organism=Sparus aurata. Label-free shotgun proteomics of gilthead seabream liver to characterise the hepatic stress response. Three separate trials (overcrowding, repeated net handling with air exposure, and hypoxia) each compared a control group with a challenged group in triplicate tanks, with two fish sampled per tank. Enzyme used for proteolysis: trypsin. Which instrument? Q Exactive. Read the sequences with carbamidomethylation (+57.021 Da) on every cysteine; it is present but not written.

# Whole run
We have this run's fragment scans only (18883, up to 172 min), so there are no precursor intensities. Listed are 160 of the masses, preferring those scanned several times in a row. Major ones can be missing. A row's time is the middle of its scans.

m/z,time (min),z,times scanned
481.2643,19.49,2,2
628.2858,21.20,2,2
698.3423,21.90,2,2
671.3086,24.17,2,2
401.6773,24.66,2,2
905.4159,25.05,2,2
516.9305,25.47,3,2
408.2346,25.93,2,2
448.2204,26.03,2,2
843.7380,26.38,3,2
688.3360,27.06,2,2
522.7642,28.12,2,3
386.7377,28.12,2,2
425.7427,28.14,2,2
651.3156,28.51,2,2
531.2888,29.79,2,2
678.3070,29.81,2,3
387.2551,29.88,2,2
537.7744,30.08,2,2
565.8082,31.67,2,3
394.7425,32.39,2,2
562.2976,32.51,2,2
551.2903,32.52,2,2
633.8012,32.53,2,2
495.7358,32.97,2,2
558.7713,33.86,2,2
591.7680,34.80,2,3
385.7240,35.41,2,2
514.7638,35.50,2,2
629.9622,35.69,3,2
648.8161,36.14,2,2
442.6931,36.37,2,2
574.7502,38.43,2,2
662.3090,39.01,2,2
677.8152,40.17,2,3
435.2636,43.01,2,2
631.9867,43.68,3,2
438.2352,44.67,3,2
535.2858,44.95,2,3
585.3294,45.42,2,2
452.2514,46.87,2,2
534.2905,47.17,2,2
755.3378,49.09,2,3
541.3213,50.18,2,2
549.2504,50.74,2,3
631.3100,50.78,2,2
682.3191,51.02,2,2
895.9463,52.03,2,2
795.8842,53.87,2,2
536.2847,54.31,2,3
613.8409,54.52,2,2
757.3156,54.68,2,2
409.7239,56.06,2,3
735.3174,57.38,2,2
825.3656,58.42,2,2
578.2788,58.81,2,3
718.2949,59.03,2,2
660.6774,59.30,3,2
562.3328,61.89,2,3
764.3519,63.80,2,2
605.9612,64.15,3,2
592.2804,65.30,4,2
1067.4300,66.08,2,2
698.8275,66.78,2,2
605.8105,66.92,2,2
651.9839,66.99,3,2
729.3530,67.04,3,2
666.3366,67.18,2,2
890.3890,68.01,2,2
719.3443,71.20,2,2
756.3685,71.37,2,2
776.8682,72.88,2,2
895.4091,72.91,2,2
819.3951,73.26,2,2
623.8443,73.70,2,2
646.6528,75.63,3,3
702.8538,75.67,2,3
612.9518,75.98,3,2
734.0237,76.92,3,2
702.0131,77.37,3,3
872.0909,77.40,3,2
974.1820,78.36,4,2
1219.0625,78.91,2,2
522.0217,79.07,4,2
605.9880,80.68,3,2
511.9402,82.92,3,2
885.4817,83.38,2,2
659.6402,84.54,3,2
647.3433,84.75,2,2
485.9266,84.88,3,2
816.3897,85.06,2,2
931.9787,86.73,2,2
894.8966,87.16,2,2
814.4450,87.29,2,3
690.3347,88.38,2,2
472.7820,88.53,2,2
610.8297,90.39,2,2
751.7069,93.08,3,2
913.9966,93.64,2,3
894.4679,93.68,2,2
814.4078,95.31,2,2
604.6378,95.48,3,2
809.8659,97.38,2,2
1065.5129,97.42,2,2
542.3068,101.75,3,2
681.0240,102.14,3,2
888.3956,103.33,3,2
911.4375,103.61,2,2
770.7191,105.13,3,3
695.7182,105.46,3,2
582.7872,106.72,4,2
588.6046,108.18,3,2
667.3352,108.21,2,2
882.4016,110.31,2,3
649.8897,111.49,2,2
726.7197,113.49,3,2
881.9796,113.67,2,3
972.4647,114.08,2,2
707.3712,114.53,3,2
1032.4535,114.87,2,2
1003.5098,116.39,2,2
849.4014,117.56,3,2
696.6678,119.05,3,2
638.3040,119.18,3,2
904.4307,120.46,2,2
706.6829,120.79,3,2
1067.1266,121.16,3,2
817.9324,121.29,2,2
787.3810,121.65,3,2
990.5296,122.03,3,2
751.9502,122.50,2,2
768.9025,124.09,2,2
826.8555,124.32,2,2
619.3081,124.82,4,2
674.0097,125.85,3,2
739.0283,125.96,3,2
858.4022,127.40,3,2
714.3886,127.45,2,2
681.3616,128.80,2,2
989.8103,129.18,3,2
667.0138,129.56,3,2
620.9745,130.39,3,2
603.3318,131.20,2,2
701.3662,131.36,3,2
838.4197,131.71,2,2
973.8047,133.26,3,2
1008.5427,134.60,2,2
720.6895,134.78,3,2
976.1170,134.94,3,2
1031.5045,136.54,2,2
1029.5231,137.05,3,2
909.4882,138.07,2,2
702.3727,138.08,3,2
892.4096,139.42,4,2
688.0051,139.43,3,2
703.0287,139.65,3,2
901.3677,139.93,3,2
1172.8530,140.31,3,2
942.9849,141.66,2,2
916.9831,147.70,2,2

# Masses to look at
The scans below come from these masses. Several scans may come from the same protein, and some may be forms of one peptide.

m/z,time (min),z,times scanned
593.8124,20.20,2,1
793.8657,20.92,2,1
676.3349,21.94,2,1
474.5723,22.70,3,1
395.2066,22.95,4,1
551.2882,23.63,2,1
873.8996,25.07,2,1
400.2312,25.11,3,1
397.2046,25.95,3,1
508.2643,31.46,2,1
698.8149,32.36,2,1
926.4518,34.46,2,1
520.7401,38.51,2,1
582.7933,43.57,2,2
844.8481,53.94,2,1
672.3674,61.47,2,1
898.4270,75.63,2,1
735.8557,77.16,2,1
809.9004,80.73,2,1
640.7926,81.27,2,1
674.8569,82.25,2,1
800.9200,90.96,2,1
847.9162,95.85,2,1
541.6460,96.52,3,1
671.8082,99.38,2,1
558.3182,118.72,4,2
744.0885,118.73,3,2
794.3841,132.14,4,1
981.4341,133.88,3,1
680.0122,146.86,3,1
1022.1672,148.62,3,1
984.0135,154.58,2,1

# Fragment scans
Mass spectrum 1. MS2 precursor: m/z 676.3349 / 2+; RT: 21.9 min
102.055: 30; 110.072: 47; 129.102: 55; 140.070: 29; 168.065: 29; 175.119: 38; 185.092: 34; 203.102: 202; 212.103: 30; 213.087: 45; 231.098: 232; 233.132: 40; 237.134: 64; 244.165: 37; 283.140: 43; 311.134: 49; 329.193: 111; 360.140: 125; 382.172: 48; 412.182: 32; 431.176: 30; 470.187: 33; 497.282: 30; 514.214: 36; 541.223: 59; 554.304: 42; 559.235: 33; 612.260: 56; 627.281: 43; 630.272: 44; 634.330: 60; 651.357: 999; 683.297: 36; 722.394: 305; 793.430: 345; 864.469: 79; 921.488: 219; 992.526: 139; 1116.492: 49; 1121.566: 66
Best candidate: TEEAGAAAPGPAPGR
Confidence: secure, 99%
Peak annotations: {"y1+": 175.12, "y3+": 329.19, "y5+": 497.28, "y6+": 554.30, "y7+": 651.36, "y8+": 722.39, "y9+": 793.43, "y10+": 864.47, "y11+": 921.49, "y12+": 992.53, "y13+": 1121.57, "b2+": 231.10, "b3+": 360.14, "b4+": 431.18, "b6+": 559.24, "b7+": 630.27, "y7-NH3+": 634.33, "b2-H2O+": 213.09, "b5-H2O+": 470.19, "b6-H2O+": 541.22, "b7-H2O+": 612.26, "b8-H2O+": 683.30, "a2+": 203.10, "E immonium": 102.06}

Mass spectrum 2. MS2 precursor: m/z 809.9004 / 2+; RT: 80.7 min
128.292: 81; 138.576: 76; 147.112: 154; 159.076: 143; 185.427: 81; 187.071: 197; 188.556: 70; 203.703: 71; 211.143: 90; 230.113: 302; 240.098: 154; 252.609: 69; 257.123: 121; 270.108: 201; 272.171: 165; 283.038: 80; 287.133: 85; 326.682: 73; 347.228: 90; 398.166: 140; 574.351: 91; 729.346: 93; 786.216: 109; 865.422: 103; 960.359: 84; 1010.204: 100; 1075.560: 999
Best candidate: DATQQPLMCVQSIK
Confidence: probable, 90%
Peak annotations: {"y1+": 147.11, "y3+": 347.23, "y5+": 574.35, "y7+": 865.42, "y9+": 1075.56, "b2+": 187.07, "b3-H2O+": 270.11, "b4-H2O+": 398.17, "a2+": 159.08, "int(PL)": 211.14, "int(TQ)": 230.11, "int(QQ)": 257.12}

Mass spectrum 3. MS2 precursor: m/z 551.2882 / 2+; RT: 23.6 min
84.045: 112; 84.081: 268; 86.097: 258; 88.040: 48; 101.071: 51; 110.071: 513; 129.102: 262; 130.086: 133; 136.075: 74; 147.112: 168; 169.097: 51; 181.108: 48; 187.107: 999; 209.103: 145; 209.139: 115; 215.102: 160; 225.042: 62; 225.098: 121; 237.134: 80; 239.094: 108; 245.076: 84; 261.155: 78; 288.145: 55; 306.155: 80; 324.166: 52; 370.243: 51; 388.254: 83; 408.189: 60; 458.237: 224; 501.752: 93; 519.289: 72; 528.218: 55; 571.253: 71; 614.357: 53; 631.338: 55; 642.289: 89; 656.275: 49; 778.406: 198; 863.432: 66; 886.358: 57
Best candidate: VSHFQDQLK
Confidence: secure, 99%
Peak annotations: {"y1+": 147.11, "y3+": 388.25, "y5+": 631.34, "y6+": 778.41, "y7++": 458.24, "y8++": 501.75, "b2+": 187.11, "b3+": 324.17, "y1-H2O+": 129.10, "y1-NH3+": 130.09, "y3-H2O+": 370.24, "b2-H2O+": 169.10, "b3-H2O+": 306.16, "int(SH)": 225.10, "int(HFQD)": 528.22, "Q-NH3 immonium": 84.05, "K-NH3 immonium": 84.08, "L/I immonium": 86.10, "D immonium": 88.04, "Q immonium": 101.07, "H immonium": 110.07}

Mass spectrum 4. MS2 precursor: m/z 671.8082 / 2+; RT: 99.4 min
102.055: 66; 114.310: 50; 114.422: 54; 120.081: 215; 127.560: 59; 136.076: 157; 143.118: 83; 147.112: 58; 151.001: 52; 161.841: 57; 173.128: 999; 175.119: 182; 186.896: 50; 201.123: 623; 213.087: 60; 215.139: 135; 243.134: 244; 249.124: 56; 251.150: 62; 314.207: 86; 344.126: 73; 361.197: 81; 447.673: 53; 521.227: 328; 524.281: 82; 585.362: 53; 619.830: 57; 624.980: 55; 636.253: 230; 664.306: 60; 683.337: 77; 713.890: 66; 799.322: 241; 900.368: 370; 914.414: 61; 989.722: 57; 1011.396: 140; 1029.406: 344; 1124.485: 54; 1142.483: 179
Best candidate: SLLETYDCWR
Confidence: secure, 99%
Peak annotations: {"y1+": 175.12, "y2+": 361.20, "y3+": 521.23, "y4+": 636.25, "y5+": 799.32, "y6+": 900.37, "y7+": 1029.41, "y8+": 1142.48, "b2+": 201.12, "b3+": 314.21, "y7-H2O+": 1011.40, "y8-H2O+": 1124.49, "a2+": 173.13, "int(LE-CO)": 215.14, "int(LE)": 243.13, "E immonium": 102.06, "Y immonium": 136.08}

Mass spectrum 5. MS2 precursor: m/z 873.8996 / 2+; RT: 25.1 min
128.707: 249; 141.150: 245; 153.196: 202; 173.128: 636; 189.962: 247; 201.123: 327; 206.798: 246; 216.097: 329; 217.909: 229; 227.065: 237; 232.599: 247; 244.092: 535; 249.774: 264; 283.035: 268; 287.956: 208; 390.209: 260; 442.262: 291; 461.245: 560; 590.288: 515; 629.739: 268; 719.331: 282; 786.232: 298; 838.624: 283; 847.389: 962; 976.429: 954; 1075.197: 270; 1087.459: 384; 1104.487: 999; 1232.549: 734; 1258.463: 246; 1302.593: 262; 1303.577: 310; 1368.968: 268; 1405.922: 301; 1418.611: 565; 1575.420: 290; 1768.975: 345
Best candidate: SLQDAQQEQEEANTR
Confidence: secure, 99%
Peak annotations: {"y3+": 390.21, "y4+": 461.25, "y5+": 590.29, "y6+": 719.33, "y7+": 847.39, "y8+": 976.43, "y9+": 1104.49, "y10+": 1232.55, "y11+": 1303.58, "y12+": 1418.61, "b2+": 201.12, "y9-NH3+": 1087.46, "a2+": 173.13, "int(NT)": 216.10, "int(QD)": 244.09}

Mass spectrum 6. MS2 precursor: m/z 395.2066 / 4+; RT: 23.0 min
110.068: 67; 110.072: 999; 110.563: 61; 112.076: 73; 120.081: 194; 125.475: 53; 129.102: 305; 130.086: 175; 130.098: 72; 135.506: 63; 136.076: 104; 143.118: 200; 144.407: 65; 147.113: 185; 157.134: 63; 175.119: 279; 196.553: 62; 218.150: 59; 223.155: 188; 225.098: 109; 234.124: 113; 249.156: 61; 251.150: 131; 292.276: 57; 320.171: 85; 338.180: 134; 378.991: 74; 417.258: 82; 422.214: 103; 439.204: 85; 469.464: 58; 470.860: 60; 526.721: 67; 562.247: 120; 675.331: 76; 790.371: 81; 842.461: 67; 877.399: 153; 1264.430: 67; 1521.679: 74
Best candidate: LHSIHLSDEENKR
Confidence: secure, 99%
Peak annotations: {"y1+": 175.12, "y3+": 417.26, "y5+": 675.33, "y6+": 790.37, "y7+": 877.40, "y7++": 439.20, "b2+": 251.15, "b3+": 338.18, "b3-H2O+": 320.17, "a2+": 223.16, "int(HS)": 225.10, "H immonium": 110.07}

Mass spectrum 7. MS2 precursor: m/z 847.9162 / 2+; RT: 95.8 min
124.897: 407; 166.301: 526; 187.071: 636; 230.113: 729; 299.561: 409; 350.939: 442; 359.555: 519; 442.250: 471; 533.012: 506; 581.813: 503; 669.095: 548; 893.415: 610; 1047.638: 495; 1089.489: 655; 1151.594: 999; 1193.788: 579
Best candidate: DATQQPLMCVQYIK
Confidence: uncertain, 60%
Peak annotations: {"y9+": 1151.59, "b2+": 187.07}

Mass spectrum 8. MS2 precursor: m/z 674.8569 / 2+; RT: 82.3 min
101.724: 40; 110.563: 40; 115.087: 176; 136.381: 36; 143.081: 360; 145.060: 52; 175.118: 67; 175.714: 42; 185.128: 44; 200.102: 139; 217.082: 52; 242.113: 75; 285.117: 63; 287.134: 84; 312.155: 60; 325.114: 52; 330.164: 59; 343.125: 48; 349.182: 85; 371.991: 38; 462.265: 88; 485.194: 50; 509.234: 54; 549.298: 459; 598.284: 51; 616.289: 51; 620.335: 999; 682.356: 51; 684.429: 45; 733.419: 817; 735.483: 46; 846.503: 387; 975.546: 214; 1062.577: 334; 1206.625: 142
Best candidate: AAGSSELLASLSSR
Confidence: secure, 99%
Peak annotations: {"y1+": 175.12, "y3+": 349.18, "y4+": 462.27, "y5+": 549.30, "y6+": 620.34, "y7+": 733.42, "y8+": 846.50, "y9+": 975.55, "y10+": 1062.58, "y12+": 1206.63, "b2+": 143.08, "b3+": 200.10, "b4+": 287.13, "b7+": 616.29, "b6-H2O+": 485.19, "b7-H2O+": 598.28, "a2+": 115.09, "int(GS)": 145.06, "int(LA)": 185.13, "int(SE)": 217.08, "int(SEL-H2O)": 312.16, "int(SEL)": 330.16}

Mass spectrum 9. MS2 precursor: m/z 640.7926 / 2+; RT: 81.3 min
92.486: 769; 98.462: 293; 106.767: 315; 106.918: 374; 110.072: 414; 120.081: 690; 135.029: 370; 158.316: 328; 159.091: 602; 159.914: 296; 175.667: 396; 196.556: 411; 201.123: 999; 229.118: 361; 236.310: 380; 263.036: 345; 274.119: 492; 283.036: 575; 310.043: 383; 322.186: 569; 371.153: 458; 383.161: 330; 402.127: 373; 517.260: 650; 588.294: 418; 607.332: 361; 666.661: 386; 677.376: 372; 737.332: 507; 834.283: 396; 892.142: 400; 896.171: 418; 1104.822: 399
Best candidate: DIDWYAPSGEK
Confidence: probable, 90%
Peak annotations: {"y5+": 517.26, "y6+": 588.29, "b2+": 229.12, "a2+": 201.12, "W immonium": 159.09}

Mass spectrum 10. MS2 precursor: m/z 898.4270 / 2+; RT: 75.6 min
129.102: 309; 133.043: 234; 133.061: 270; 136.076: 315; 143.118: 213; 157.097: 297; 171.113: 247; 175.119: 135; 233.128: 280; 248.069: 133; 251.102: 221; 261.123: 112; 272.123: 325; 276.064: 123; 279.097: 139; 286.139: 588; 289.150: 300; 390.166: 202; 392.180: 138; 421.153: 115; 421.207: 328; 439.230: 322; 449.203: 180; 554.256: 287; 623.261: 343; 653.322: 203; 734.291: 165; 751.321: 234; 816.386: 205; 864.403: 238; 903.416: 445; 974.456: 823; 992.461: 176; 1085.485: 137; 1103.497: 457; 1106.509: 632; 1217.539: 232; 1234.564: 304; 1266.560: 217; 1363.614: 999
Best candidate: AVDYLQNQLQCCGVK
Confidence: secure, 99%
Peak annotations: {"y5+": 623.26, "y6+": 751.32, "y7+": 864.40, "y8+": 992.46, "y9+": 1106.51, "y10+": 1234.56, "b2+": 171.11, "b3+": 286.14, "b4+": 449.20, "y1-H2O+": 129.10, "y6-NH3+": 734.29, "y10-NH3+": 1217.54, "a2+": 143.12, "a4+": 421.21, "int(DYL)": 392.18, "C(cam) immonium": 133.04, "Y immonium": 136.08}
Further peaks fit a co-eluting peptide: GVDCPYEASYVDTYR, 2+, precursor 897.89. Ions: b2+ 157.10, y1+ 175.12, b3+ 272.12, y3+ 439.23, y4+ 554.26, y5+ 653.32, y6+ 816.39, y7+ 903.42, y8+ 974.46, y9+ 1103.50, y10+ 1266.56, y11+ 1363.61

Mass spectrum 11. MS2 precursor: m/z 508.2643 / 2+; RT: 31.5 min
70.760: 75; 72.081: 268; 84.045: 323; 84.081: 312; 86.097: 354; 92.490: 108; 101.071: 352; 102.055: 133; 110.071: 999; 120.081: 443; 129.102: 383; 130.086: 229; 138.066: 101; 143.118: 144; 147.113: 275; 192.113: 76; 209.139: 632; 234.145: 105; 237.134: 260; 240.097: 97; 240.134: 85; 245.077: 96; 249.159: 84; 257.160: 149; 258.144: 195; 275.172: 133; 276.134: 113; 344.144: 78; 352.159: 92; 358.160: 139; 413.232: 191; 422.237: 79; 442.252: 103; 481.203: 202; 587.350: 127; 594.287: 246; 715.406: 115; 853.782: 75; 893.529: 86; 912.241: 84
Best candidate: HVDELFQK
Confidence: secure, 99%
Peak annotations: {"y1+": 147.11, "y2+": 275.17, "y3+": 422.24, "b2+": 237.13, "b3+": 352.16, "b4+": 481.20, "b5+": 594.29, "y1-H2O+": 129.10, "y1-NH3+": 130.09, "y2-H2O+": 257.16, "y2-NH3+": 258.14, "a2+": 209.14, "int(DE)": 245.08, "int(FQ)": 276.13, "int(VDE)": 344.14, "int(DEL)": 358.16, "V immonium": 72.08, "E-H2O immonium": 84.05, "K-NH3 immonium": 84.08, "L/I immonium": 86.10, "Q immonium": 101.07, "E immonium": 102.06, "H immonium": 110.07, "F immonium": 120.08}

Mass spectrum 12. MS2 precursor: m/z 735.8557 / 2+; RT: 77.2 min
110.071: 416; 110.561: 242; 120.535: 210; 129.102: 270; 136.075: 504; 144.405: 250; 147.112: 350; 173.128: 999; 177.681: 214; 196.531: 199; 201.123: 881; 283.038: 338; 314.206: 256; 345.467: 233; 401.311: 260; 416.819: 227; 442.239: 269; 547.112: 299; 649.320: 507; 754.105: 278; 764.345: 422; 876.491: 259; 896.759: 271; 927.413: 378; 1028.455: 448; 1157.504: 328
Against scan 4, the neutral mass is about 128.09 Da heavier. Recurring here: that scan's b2+ and b3+. Shifted by that mass: that scan's y3+ to 649.32 (y4+ here), y4+ to 764.35 (y5+ here), y5+ to 927.41 (y6+ here), y6+ to 1028.46 (y7+ here), y7+ to 1157.50 (y8+ here).
Best candidate: SLLETYDCWRK
Confidence: secure, 99%
Peak annotations: {"y1+": 147.11, "y4+": 649.32, "y5+": 764.35, "y6+": 927.41, "y7+": 1028.46, "y8+": 1157.50, "b2+": 201.12, "b3+": 314.21, "y1-H2O+": 129.10, "a2+": 173.13, "Y immonium": 136.08}

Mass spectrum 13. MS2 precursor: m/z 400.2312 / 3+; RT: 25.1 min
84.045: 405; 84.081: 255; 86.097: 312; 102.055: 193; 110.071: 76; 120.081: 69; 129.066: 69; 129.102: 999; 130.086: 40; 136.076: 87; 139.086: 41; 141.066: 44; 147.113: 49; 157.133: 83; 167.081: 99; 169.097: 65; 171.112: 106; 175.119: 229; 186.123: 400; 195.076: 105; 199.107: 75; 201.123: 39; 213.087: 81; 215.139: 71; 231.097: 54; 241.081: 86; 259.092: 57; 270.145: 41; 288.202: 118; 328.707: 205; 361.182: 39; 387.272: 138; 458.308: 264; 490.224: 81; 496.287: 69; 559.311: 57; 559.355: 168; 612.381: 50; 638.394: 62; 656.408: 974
Best candidate: EEVGKPTAVIR
Confidence: secure, 99%
Peak annotations: {"y1+": 175.12, "y2+": 288.20, "y3+": 387.27, "y4+": 458.31, "y5+": 559.36, "y6+": 656.41, "y6++": 328.71, "b2+": 259.09, "y6-H2O+": 638.39, "b2-H2O+": 241.08, "a1+": 102.06, "a2+": 231.10, "int(AV)": 171.11, "int(GK)": 186.12, "int(PT)": 199.11, "int(PTA)": 270.15, "E-H2O immonium": 84.05, "K-NH3 immonium": 84.08, "L/I immonium": 86.10}

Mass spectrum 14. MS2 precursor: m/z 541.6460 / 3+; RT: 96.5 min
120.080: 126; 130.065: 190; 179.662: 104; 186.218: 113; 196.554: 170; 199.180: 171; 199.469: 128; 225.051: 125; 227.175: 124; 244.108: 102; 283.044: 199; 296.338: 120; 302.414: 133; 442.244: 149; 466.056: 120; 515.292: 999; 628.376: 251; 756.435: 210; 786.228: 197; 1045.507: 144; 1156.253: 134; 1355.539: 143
Best candidate: IIEVGQNLQIPSGVR
Confidence: probable, 90%
Peak annotations: {"y5+": 515.29, "y6+": 628.38, "y7+": 756.44, "b2+": 227.18, "a2+": 199.18}

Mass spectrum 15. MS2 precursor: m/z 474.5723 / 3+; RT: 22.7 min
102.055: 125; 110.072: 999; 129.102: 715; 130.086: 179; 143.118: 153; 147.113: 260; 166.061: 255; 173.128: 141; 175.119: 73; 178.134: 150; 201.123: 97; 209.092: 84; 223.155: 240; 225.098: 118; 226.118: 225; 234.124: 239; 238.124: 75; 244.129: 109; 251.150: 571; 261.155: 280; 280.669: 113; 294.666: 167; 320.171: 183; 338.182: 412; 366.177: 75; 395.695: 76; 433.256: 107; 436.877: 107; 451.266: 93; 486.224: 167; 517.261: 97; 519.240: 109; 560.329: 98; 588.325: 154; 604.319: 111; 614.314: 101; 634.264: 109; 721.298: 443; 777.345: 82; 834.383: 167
Relative to scan 6, the neutral mass is about 156.10 Da lighter. Shared peaks include scan 6's b2+ and b3+. Moved by the same mass: scan 6's y3+ to 261.16 (y2+ here), y5+ to 519.24 (y4+ here), y6+ to 634.26 (y5+ here), y7+ to 721.30 (y6+ here).
Best candidate: LHSIHLSDEENK
Confidence: secure, 99%
Peak annotations: {"y1+": 147.11, "y2+": 261.16, "y4+": 519.24, "y5+": 634.26, "y6+": 721.30, "y7+": 834.38, "y8++": 486.22, "y11+++": 436.88, "b2+": 251.15, "b3+": 338.18, "b4+": 451.27, "b5+": 588.33, "b5++": 294.67, "y1-H2O+": 129.10, "y1-NH3+": 130.09, "y2-NH3+": 244.13, "b3-H2O+": 320.17, "b4-H2O+": 433.26, "a2+": 223.16, "a5+": 560.33, "int(SI-CO)": 173.13, "int(SI)": 201.12, "int(HS)": 225.10, "E immonium": 102.06, "H immonium": 110.07}

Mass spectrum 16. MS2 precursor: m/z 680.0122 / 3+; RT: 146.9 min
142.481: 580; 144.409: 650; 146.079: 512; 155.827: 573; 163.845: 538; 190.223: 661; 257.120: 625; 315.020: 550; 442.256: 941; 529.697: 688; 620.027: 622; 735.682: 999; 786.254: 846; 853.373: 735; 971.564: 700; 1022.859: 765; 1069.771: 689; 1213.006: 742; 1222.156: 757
Best candidate: NLDFDTFVDLTNNLQLR
Confidence: uncertain, 60%
Peak annotations: {"y8+": 971.56, "b7+": 853.37}

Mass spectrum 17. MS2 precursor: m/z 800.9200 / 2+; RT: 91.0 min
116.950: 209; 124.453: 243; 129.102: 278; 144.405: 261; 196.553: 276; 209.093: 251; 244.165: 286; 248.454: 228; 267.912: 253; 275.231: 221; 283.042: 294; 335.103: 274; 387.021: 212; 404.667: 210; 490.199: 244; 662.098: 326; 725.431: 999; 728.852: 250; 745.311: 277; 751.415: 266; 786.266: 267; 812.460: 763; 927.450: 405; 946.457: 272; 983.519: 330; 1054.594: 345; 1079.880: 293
Best candidate: SSCLVELSPPSAVVR
Confidence: favoured, 80%
Peak annotations: {"y7+": 725.43, "y8+": 812.46, "y10+": 1054.59, "b3+": 335.10}

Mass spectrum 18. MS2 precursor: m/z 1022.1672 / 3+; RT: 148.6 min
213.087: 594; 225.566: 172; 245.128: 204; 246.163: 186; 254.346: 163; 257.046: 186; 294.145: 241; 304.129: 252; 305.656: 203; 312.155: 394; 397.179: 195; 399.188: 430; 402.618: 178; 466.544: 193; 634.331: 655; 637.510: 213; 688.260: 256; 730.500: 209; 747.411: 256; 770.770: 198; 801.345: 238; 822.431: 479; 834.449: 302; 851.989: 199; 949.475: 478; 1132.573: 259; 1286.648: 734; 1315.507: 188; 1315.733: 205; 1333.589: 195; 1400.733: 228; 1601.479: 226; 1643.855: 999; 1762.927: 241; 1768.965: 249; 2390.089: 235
Best candidate: DPVSECLWYTGLPFISHLDSLPNFTR
Confidence: probable, 90%
Peak annotations: {"y5+": 634.33, "y6+": 747.41, "y7+": 834.45, "y8+": 949.48, "y11+": 1286.65, "y14+": 1643.86, "y14++": 822.43, "y19++": 1132.57, "b2+": 213.09, "b3+": 312.16, "b4+": 399.19, "b6+": 688.26, "b7+": 801.35, "b3-H2O+": 294.15, "int(PF)": 245.13}

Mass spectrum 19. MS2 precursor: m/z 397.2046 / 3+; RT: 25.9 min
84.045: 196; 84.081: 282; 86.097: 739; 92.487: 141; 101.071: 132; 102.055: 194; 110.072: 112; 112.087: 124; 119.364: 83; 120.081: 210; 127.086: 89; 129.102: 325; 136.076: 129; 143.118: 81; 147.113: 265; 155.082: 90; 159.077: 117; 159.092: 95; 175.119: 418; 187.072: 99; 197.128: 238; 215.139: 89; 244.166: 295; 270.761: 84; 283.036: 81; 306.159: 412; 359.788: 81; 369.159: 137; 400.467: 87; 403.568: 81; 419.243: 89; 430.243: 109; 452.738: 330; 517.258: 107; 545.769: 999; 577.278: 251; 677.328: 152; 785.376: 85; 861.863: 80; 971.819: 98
Best candidate: VGEAREELMR
Confidence: secure, 99%
Peak annotations: {"y1+": 175.12, "y2+": 306.16, "y3+": 419.24, "y5+": 677.33, "y7++": 452.74, "y8++": 517.26, "y9++": 545.77, "a2+": 129.10, "int(GE-CO)": 159.08, "int(GE)": 187.07, "E-H2O immonium": 84.05, "L/I immonium": 86.10, "E immonium": 102.06, "R-NH3 immonium": 112.09}

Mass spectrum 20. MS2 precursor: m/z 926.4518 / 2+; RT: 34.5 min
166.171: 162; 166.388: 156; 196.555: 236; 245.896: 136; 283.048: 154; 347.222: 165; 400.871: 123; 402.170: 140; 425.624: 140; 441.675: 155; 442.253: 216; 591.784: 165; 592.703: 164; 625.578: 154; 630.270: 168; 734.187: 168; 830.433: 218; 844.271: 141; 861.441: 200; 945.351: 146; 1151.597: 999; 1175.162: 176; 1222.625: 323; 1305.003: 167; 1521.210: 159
Compared with scan 1, this peptide measures about 500.23 Da heavier. Recurring here: scan 1's b7+. Moved by the same mass: scan 1's y7+ to 1151.60 (y11+ here), y8+ to 1222.63 (y12+ here).
Best candidate: TEEAGAAAPGPAPGRGEWK
Confidence: uncertain, 60%
Peak annotations: {"y11+": 1151.60, "y12+": 1222.63, "b7+": 630.27}

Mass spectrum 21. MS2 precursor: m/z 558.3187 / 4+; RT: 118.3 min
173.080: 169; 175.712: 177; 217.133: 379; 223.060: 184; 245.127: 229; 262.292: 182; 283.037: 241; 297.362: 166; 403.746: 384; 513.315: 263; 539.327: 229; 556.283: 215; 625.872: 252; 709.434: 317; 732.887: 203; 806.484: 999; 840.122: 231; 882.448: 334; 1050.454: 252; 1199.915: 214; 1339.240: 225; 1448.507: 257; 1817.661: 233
Best candidate: EAGVHAFLGVPFAKPPVGPALR
Confidence: uncertain, 60%
Peak annotations: {"y5+": 513.32, "y7+": 709.43, "y8+": 806.48, "y8++": 403.75, "b9+": 882.45}

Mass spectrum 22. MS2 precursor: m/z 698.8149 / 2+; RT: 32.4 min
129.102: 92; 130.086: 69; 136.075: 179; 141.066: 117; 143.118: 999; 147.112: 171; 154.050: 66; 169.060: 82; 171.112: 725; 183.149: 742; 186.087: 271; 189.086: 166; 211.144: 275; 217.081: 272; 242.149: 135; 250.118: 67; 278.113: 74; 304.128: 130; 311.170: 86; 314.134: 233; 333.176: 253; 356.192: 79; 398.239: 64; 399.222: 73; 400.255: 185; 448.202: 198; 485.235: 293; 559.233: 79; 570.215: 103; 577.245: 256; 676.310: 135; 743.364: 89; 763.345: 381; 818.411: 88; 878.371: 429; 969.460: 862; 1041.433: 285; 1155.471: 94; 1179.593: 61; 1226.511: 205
Best candidate: AVANYDSVEDGEK
Confidence: secure, 99%
Peak annotations: {"y1+": 147.11, "y3+": 333.18, "y4+": 448.20, "y5+": 577.25, "y6+": 676.31, "y7+": 763.35, "y8+": 878.37, "y9+": 1041.43, "y10+": 1155.47, "y11+": 1226.51, "b2+": 171.11, "b3+": 242.15, "b4+": 356.19, "y1-H2O+": 129.10, "y1-NH3+": 130.09, "y5-H2O+": 559.23, "a2+": 143.12, "int(AN)": 186.09, "int(NY-CO)": 250.12, "int(NY)": 278.11, "Y immonium": 136.08}
Further peaks fit a co-eluting peptide: SEPIPENNDGPVK, 2+, precursor 698.34. Ions: b2+ 217.08, b3+ 314.13, y4+ 400.26, y7+ 743.36, y9+ 969.46, y11+ 1179.59

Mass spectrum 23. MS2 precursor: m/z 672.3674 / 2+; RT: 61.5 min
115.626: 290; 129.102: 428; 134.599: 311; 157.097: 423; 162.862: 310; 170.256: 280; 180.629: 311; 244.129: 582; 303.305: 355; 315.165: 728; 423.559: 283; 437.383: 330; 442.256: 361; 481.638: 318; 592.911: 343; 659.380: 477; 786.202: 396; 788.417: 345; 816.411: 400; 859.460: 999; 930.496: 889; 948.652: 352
Best candidate: TAAAVAAESGILNR
Confidence: probable, 90%
Peak annotations: {"y6+": 659.38, "y7+": 788.42, "y8+": 859.46, "y9+": 930.50, "b3+": 244.13, "b4+": 315.17}

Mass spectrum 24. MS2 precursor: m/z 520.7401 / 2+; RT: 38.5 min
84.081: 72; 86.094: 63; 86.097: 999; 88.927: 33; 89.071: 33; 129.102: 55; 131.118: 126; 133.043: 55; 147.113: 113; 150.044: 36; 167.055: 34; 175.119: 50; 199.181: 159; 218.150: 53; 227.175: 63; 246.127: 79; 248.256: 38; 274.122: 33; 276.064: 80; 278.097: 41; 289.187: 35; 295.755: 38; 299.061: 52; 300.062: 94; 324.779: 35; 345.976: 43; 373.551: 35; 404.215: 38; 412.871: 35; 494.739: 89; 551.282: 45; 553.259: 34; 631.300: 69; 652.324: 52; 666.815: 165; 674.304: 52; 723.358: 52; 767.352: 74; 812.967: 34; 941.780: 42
Best candidate: ICDFTDAAK
Confidence: secure, 98%
Peak annotations: {"y1+": 147.11, "y2+": 218.15, "y3+": 289.19, "y4+": 404.22, "y6+": 652.32, "y7+": 767.35, "b2+": 274.12, "y1-H2O+": 129.10, "a2+": 246.13, "int(CD)": 276.06, "K-NH3 immonium": 84.08, "L/I immonium": 86.10, "C(cam) immonium": 133.04}

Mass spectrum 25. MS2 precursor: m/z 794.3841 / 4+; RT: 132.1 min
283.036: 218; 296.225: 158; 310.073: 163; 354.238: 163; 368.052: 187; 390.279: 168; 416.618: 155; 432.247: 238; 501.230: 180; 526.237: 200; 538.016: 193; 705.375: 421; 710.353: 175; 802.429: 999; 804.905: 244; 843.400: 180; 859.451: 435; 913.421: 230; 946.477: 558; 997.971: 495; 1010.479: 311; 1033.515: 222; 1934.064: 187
Best candidate: VANYCSGHLLEHILSGGADFSSGPSSVEGVK
Confidence: uncertain, 60%
Peak annotations: {"y4+": 432.25, "y7+": 705.38, "y8+": 802.43, "y9+": 859.45, "y10+": 946.48, "y11+": 1033.52, "b19++": 997.97}

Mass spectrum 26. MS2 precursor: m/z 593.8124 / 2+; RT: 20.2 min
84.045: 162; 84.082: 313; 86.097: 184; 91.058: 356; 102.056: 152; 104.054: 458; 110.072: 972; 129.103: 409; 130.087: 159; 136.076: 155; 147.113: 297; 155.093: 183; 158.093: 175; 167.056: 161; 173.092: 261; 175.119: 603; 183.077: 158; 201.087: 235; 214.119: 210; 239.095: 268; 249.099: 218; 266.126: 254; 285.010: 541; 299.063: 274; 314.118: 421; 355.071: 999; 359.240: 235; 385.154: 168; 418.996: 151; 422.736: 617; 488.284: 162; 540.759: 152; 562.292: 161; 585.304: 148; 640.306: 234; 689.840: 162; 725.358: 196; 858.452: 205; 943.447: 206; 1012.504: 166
Best candidate: VNEAREELAR
Confidence: secure, 99%
Peak annotations: {"y1+": 175.12, "y3+": 359.24, "y4+": 488.28, "y7++": 422.74, "b2+": 214.12, "b9+": 1012.50, "y1-NH3+": 158.09, "p-NH3++": 585.30, "E-H2O immonium": 84.05, "L/I immonium": 86.10, "E immonium": 102.06}

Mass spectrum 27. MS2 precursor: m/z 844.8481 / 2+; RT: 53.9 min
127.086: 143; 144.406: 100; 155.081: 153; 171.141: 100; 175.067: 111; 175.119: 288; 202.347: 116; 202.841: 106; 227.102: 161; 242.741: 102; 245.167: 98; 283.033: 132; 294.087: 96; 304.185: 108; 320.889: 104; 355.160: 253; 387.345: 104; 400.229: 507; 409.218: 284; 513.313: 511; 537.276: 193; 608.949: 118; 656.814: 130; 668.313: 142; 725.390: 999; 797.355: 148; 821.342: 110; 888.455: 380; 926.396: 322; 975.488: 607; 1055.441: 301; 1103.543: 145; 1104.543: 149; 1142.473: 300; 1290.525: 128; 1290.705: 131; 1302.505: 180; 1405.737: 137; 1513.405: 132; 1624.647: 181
Best candidate: LSGECSEEEMQFSR
Confidence: secure, 99%
Peak annotations: {"y1+": 175.12, "y3+": 409.22, "y4+": 537.28, "y5+": 668.31, "y6+": 797.36, "y7+": 926.40, "y8+": 1055.44, "y9+": 1142.47, "y10+": 1302.51}

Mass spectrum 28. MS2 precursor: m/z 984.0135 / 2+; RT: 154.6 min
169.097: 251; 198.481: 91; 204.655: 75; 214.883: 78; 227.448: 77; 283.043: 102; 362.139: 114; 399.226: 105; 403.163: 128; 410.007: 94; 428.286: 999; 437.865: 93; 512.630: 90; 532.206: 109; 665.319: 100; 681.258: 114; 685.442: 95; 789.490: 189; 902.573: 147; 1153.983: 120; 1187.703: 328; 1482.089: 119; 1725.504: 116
Best candidate: DGFTEMVGDLIFTIPAIK
Confidence: probable, 90%
Peak annotations: {"y4+": 428.29, "y7+": 789.49, "y8+": 902.57, "y11+": 1187.70, "b6+": 681.26, "b4-H2O+": 403.16, "b5-H2O+": 532.21, "int(PA)": 169.10, "int(TEM)": 362.14, "int(GDLI)": 399.23}

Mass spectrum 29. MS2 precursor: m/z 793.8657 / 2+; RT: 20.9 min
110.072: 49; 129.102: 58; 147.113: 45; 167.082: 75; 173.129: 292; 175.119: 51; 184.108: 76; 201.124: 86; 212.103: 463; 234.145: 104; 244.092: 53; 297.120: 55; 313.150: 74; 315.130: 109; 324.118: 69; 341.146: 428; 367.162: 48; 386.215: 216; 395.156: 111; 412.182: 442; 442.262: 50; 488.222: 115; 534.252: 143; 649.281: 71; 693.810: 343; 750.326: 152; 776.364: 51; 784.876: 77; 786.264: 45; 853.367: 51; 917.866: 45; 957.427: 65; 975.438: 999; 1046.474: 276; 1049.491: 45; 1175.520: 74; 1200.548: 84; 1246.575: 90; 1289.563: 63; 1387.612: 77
Best candidate: TVPNEAPQTN[Deamidated]GNESK
Confidence: secure, 99%
Peak annotations: {"y1+": 147.11, "y2+": 234.15, "y5+": 534.25, "y6+": 649.28, "y7+": 750.33, "y9+": 975.44, "y9++": 488.22, "y10+": 1046.47, "y11+": 1175.52, "y12+": 1289.56, "y13++": 693.81, "b2+": 201.12, "y1-H2O+": 129.10, "y9-H2O+": 957.43, "a2+": 173.13, "int(PN-CO)": 184.11, "int(PN)": 212.10, "int(NE)": 244.09, "int(NEA-H2O)": 297.12, "int(NEA)": 315.13, "int(PNE)": 341.15, "int(PNEA)": 412.18}

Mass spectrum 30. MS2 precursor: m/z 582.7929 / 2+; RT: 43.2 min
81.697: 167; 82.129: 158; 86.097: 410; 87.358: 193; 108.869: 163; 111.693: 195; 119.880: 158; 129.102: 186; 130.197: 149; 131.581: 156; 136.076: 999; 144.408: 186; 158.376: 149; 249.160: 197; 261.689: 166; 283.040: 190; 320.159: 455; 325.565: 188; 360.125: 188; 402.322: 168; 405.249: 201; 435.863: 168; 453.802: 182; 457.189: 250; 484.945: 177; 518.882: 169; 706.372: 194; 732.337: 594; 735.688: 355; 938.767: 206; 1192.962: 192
Best candidate: VGYIPTEEEK
Confidence: uncertain, 60%
Peak annotations: {"y6+": 732.34, "b3+": 320.16, "a2+": 129.10, "L/I immonium": 86.10, "Y immonium": 136.08}

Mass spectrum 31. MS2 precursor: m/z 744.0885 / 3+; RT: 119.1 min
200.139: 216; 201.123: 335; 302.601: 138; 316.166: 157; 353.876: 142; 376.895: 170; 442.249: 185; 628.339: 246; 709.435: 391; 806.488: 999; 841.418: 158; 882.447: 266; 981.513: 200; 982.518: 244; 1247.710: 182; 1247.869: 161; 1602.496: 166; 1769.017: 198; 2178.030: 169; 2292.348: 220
Best candidate: EAGVHAFLGVPFAKPPVGPALR
Confidence: uncertain, 60%
Peak annotations: {"y7+": 709.44, "y8+": 806.49, "b9+": 882.45, "b10+": 981.51, "int(PFA)": 316.17, "b10+ isotope": 982.52}

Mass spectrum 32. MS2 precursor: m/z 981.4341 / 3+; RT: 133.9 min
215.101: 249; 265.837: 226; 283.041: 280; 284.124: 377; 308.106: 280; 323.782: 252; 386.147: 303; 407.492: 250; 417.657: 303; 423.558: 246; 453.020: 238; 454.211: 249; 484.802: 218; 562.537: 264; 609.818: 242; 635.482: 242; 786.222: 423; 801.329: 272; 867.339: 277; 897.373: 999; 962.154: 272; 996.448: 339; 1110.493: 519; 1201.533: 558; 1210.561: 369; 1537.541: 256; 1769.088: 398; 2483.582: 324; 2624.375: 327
Best candidate: VDSVTDWHFNPQCFVNVGEEQCFK
Confidence: probable, 90%
Peak annotations: {"y3+": 454.21, "y7+": 897.37, "y8+": 996.45, "y9+": 1110.49, "b2+": 215.10, "b10+": 1201.53, "b3-H2O+": 284.12, "int(PQC)": 386.15}

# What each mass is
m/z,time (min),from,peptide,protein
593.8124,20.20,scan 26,VNEAREELAR,a variant or close relative of arf2a
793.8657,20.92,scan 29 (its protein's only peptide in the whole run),TVPNEAPQTN[Deamidated]GNESK,NCAM1 (rests on one peptide)
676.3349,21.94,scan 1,TEEAGAAAPGPAPGR,OCIAD2
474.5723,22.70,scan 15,LHSIHLSDEENK,PTS
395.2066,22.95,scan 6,LHSIHLSDEENKR,PTS
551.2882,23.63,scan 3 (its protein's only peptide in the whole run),VSHFQDQLK,Butyrophilin subfamily 1 member A1-like (A0A671UH47) (rests on one peptide)
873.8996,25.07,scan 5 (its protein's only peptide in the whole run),SLQDAQQEQEEANTR,cgn (rests on one peptide)
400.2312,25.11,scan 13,EEVGKPTAVIR,DPYS
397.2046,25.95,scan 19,VGEAREELMR,arf2a
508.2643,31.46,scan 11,HVDELFQK,Carboxylesterase type B domain-containing protein (A0A671U713)
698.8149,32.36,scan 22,AVANYDSVEDGEK,HSD17B4
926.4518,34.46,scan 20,TEEAGAAAPGPAPGRGEWK (uncertain),"OCIAD2, if the peptide is right"
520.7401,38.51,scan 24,ICDFTDAAK,HSD17B4
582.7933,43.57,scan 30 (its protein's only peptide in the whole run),VGYIPTEEEK (uncertain),"ociad1, if the peptide is right (rests on one peptide)"
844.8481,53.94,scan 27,LSGECSEEEMQFSR,Carboxylesterase type B domain-containing protein (A0A671U713)
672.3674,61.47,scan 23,TAAAVAAESGILNR,SQOR
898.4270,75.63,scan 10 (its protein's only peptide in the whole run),AVDYLQNQLQCCGVK,tspan36 (rests on one peptide)
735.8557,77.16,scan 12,SLLETYDCWRK,DPYS
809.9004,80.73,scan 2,DATQQPLMCVQSIK,a variant or close relative of Carboxylesterase type B domain-containing protein (A0A671U713)
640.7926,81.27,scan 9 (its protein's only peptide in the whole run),DIDWYAPSGEK,NCAM1 (rests on one peptide)
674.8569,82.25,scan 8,AAGSSELLASLSSR,AMDHD1
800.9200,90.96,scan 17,SSCLVELSPPSAVVR (uncertain),"Ig-like domain-containing protein (A0A671VA98), if the peptide is right"
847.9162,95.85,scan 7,DATQQPLMCVQYIK (uncertain),"a variant or close relative of Carboxylesterase type B domain-containing protein (A0A671U713), if the peptide is right"
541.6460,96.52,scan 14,IIEVGQNLQIPSGVR,DPYS
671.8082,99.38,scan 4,SLLETYDCWR,DPYS
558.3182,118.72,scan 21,EAGVHAFLGVPFAKPPVGPALR (uncertain),"Carboxylesterase type B domain-containing protein (A0A671U713), if the peptide is right"
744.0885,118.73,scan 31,EAGVHAFLGVPFAKPPVGPALR (uncertain),"Carboxylesterase type B domain-containing protein (A0A671U713), if the peptide is right"
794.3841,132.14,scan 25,VANYCSGHLLEHILSGGADFSSGPSSVEGVK (uncertain),"ppm1bb, if the peptide is right"
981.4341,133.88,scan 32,VDSVTDWHFNPQCFVNVGEEQCFK,Ig-like domain-containing protein (A0A671VA98)
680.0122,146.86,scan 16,NLDFDTFVDLTNNLQLR (uncertain),"Carboxylesterase type B domain-containing protein (A0A671U713), if the peptide is right"
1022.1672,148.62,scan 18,DPVSECLWYTGLPFISHLDSLPNFTR,a variant or close relative of gspt1l
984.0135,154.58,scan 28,DGFTEMVGDLIFTIPAIK,a variant or close relative of Carboxylesterase type B domain-containing protein (A0A671U713)

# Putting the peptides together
- Scans 2, 11, 27 and 28: 4 peptides of Carboxylesterase type B domain-containing protein (A0A671U713) or of its close relatives. Scans 7, 16, 21 and 31 may belong here too.
- Scans 4, 12, 13 and 14: 4 peptides of Dihydropyrimidinase (DPYS, A0A671VFD2). These scans cover residues 32-46, 105-115 and 476-486 of its 504 residues.
- Scans 6 and 15: 2 peptides of 6-pyruvoyl tetrahydrobiopterin synthase (PTS, A0A671V752). These scans cover residues 29-41 of its 148 residues.
- Scans 9 and 29: 2 peptides of Neural cell adhesion molecule 1a (NCAM1, A0A671VUH6). These scans cover residues 73-83 and 1009-1023 of its 1024 residues.
- Scans 19 and 26: 2 peptides of ADP-ribosylation factor (arf2a, A0A671Y214) or of its close relatives.
- Scans 22 and 24: 2 peptides of Peroxisomal multifunctional enzyme type 2 (HSD17B4, A0A671UV56). These scans cover residues 67-79 and 274-282 of its 735 residues.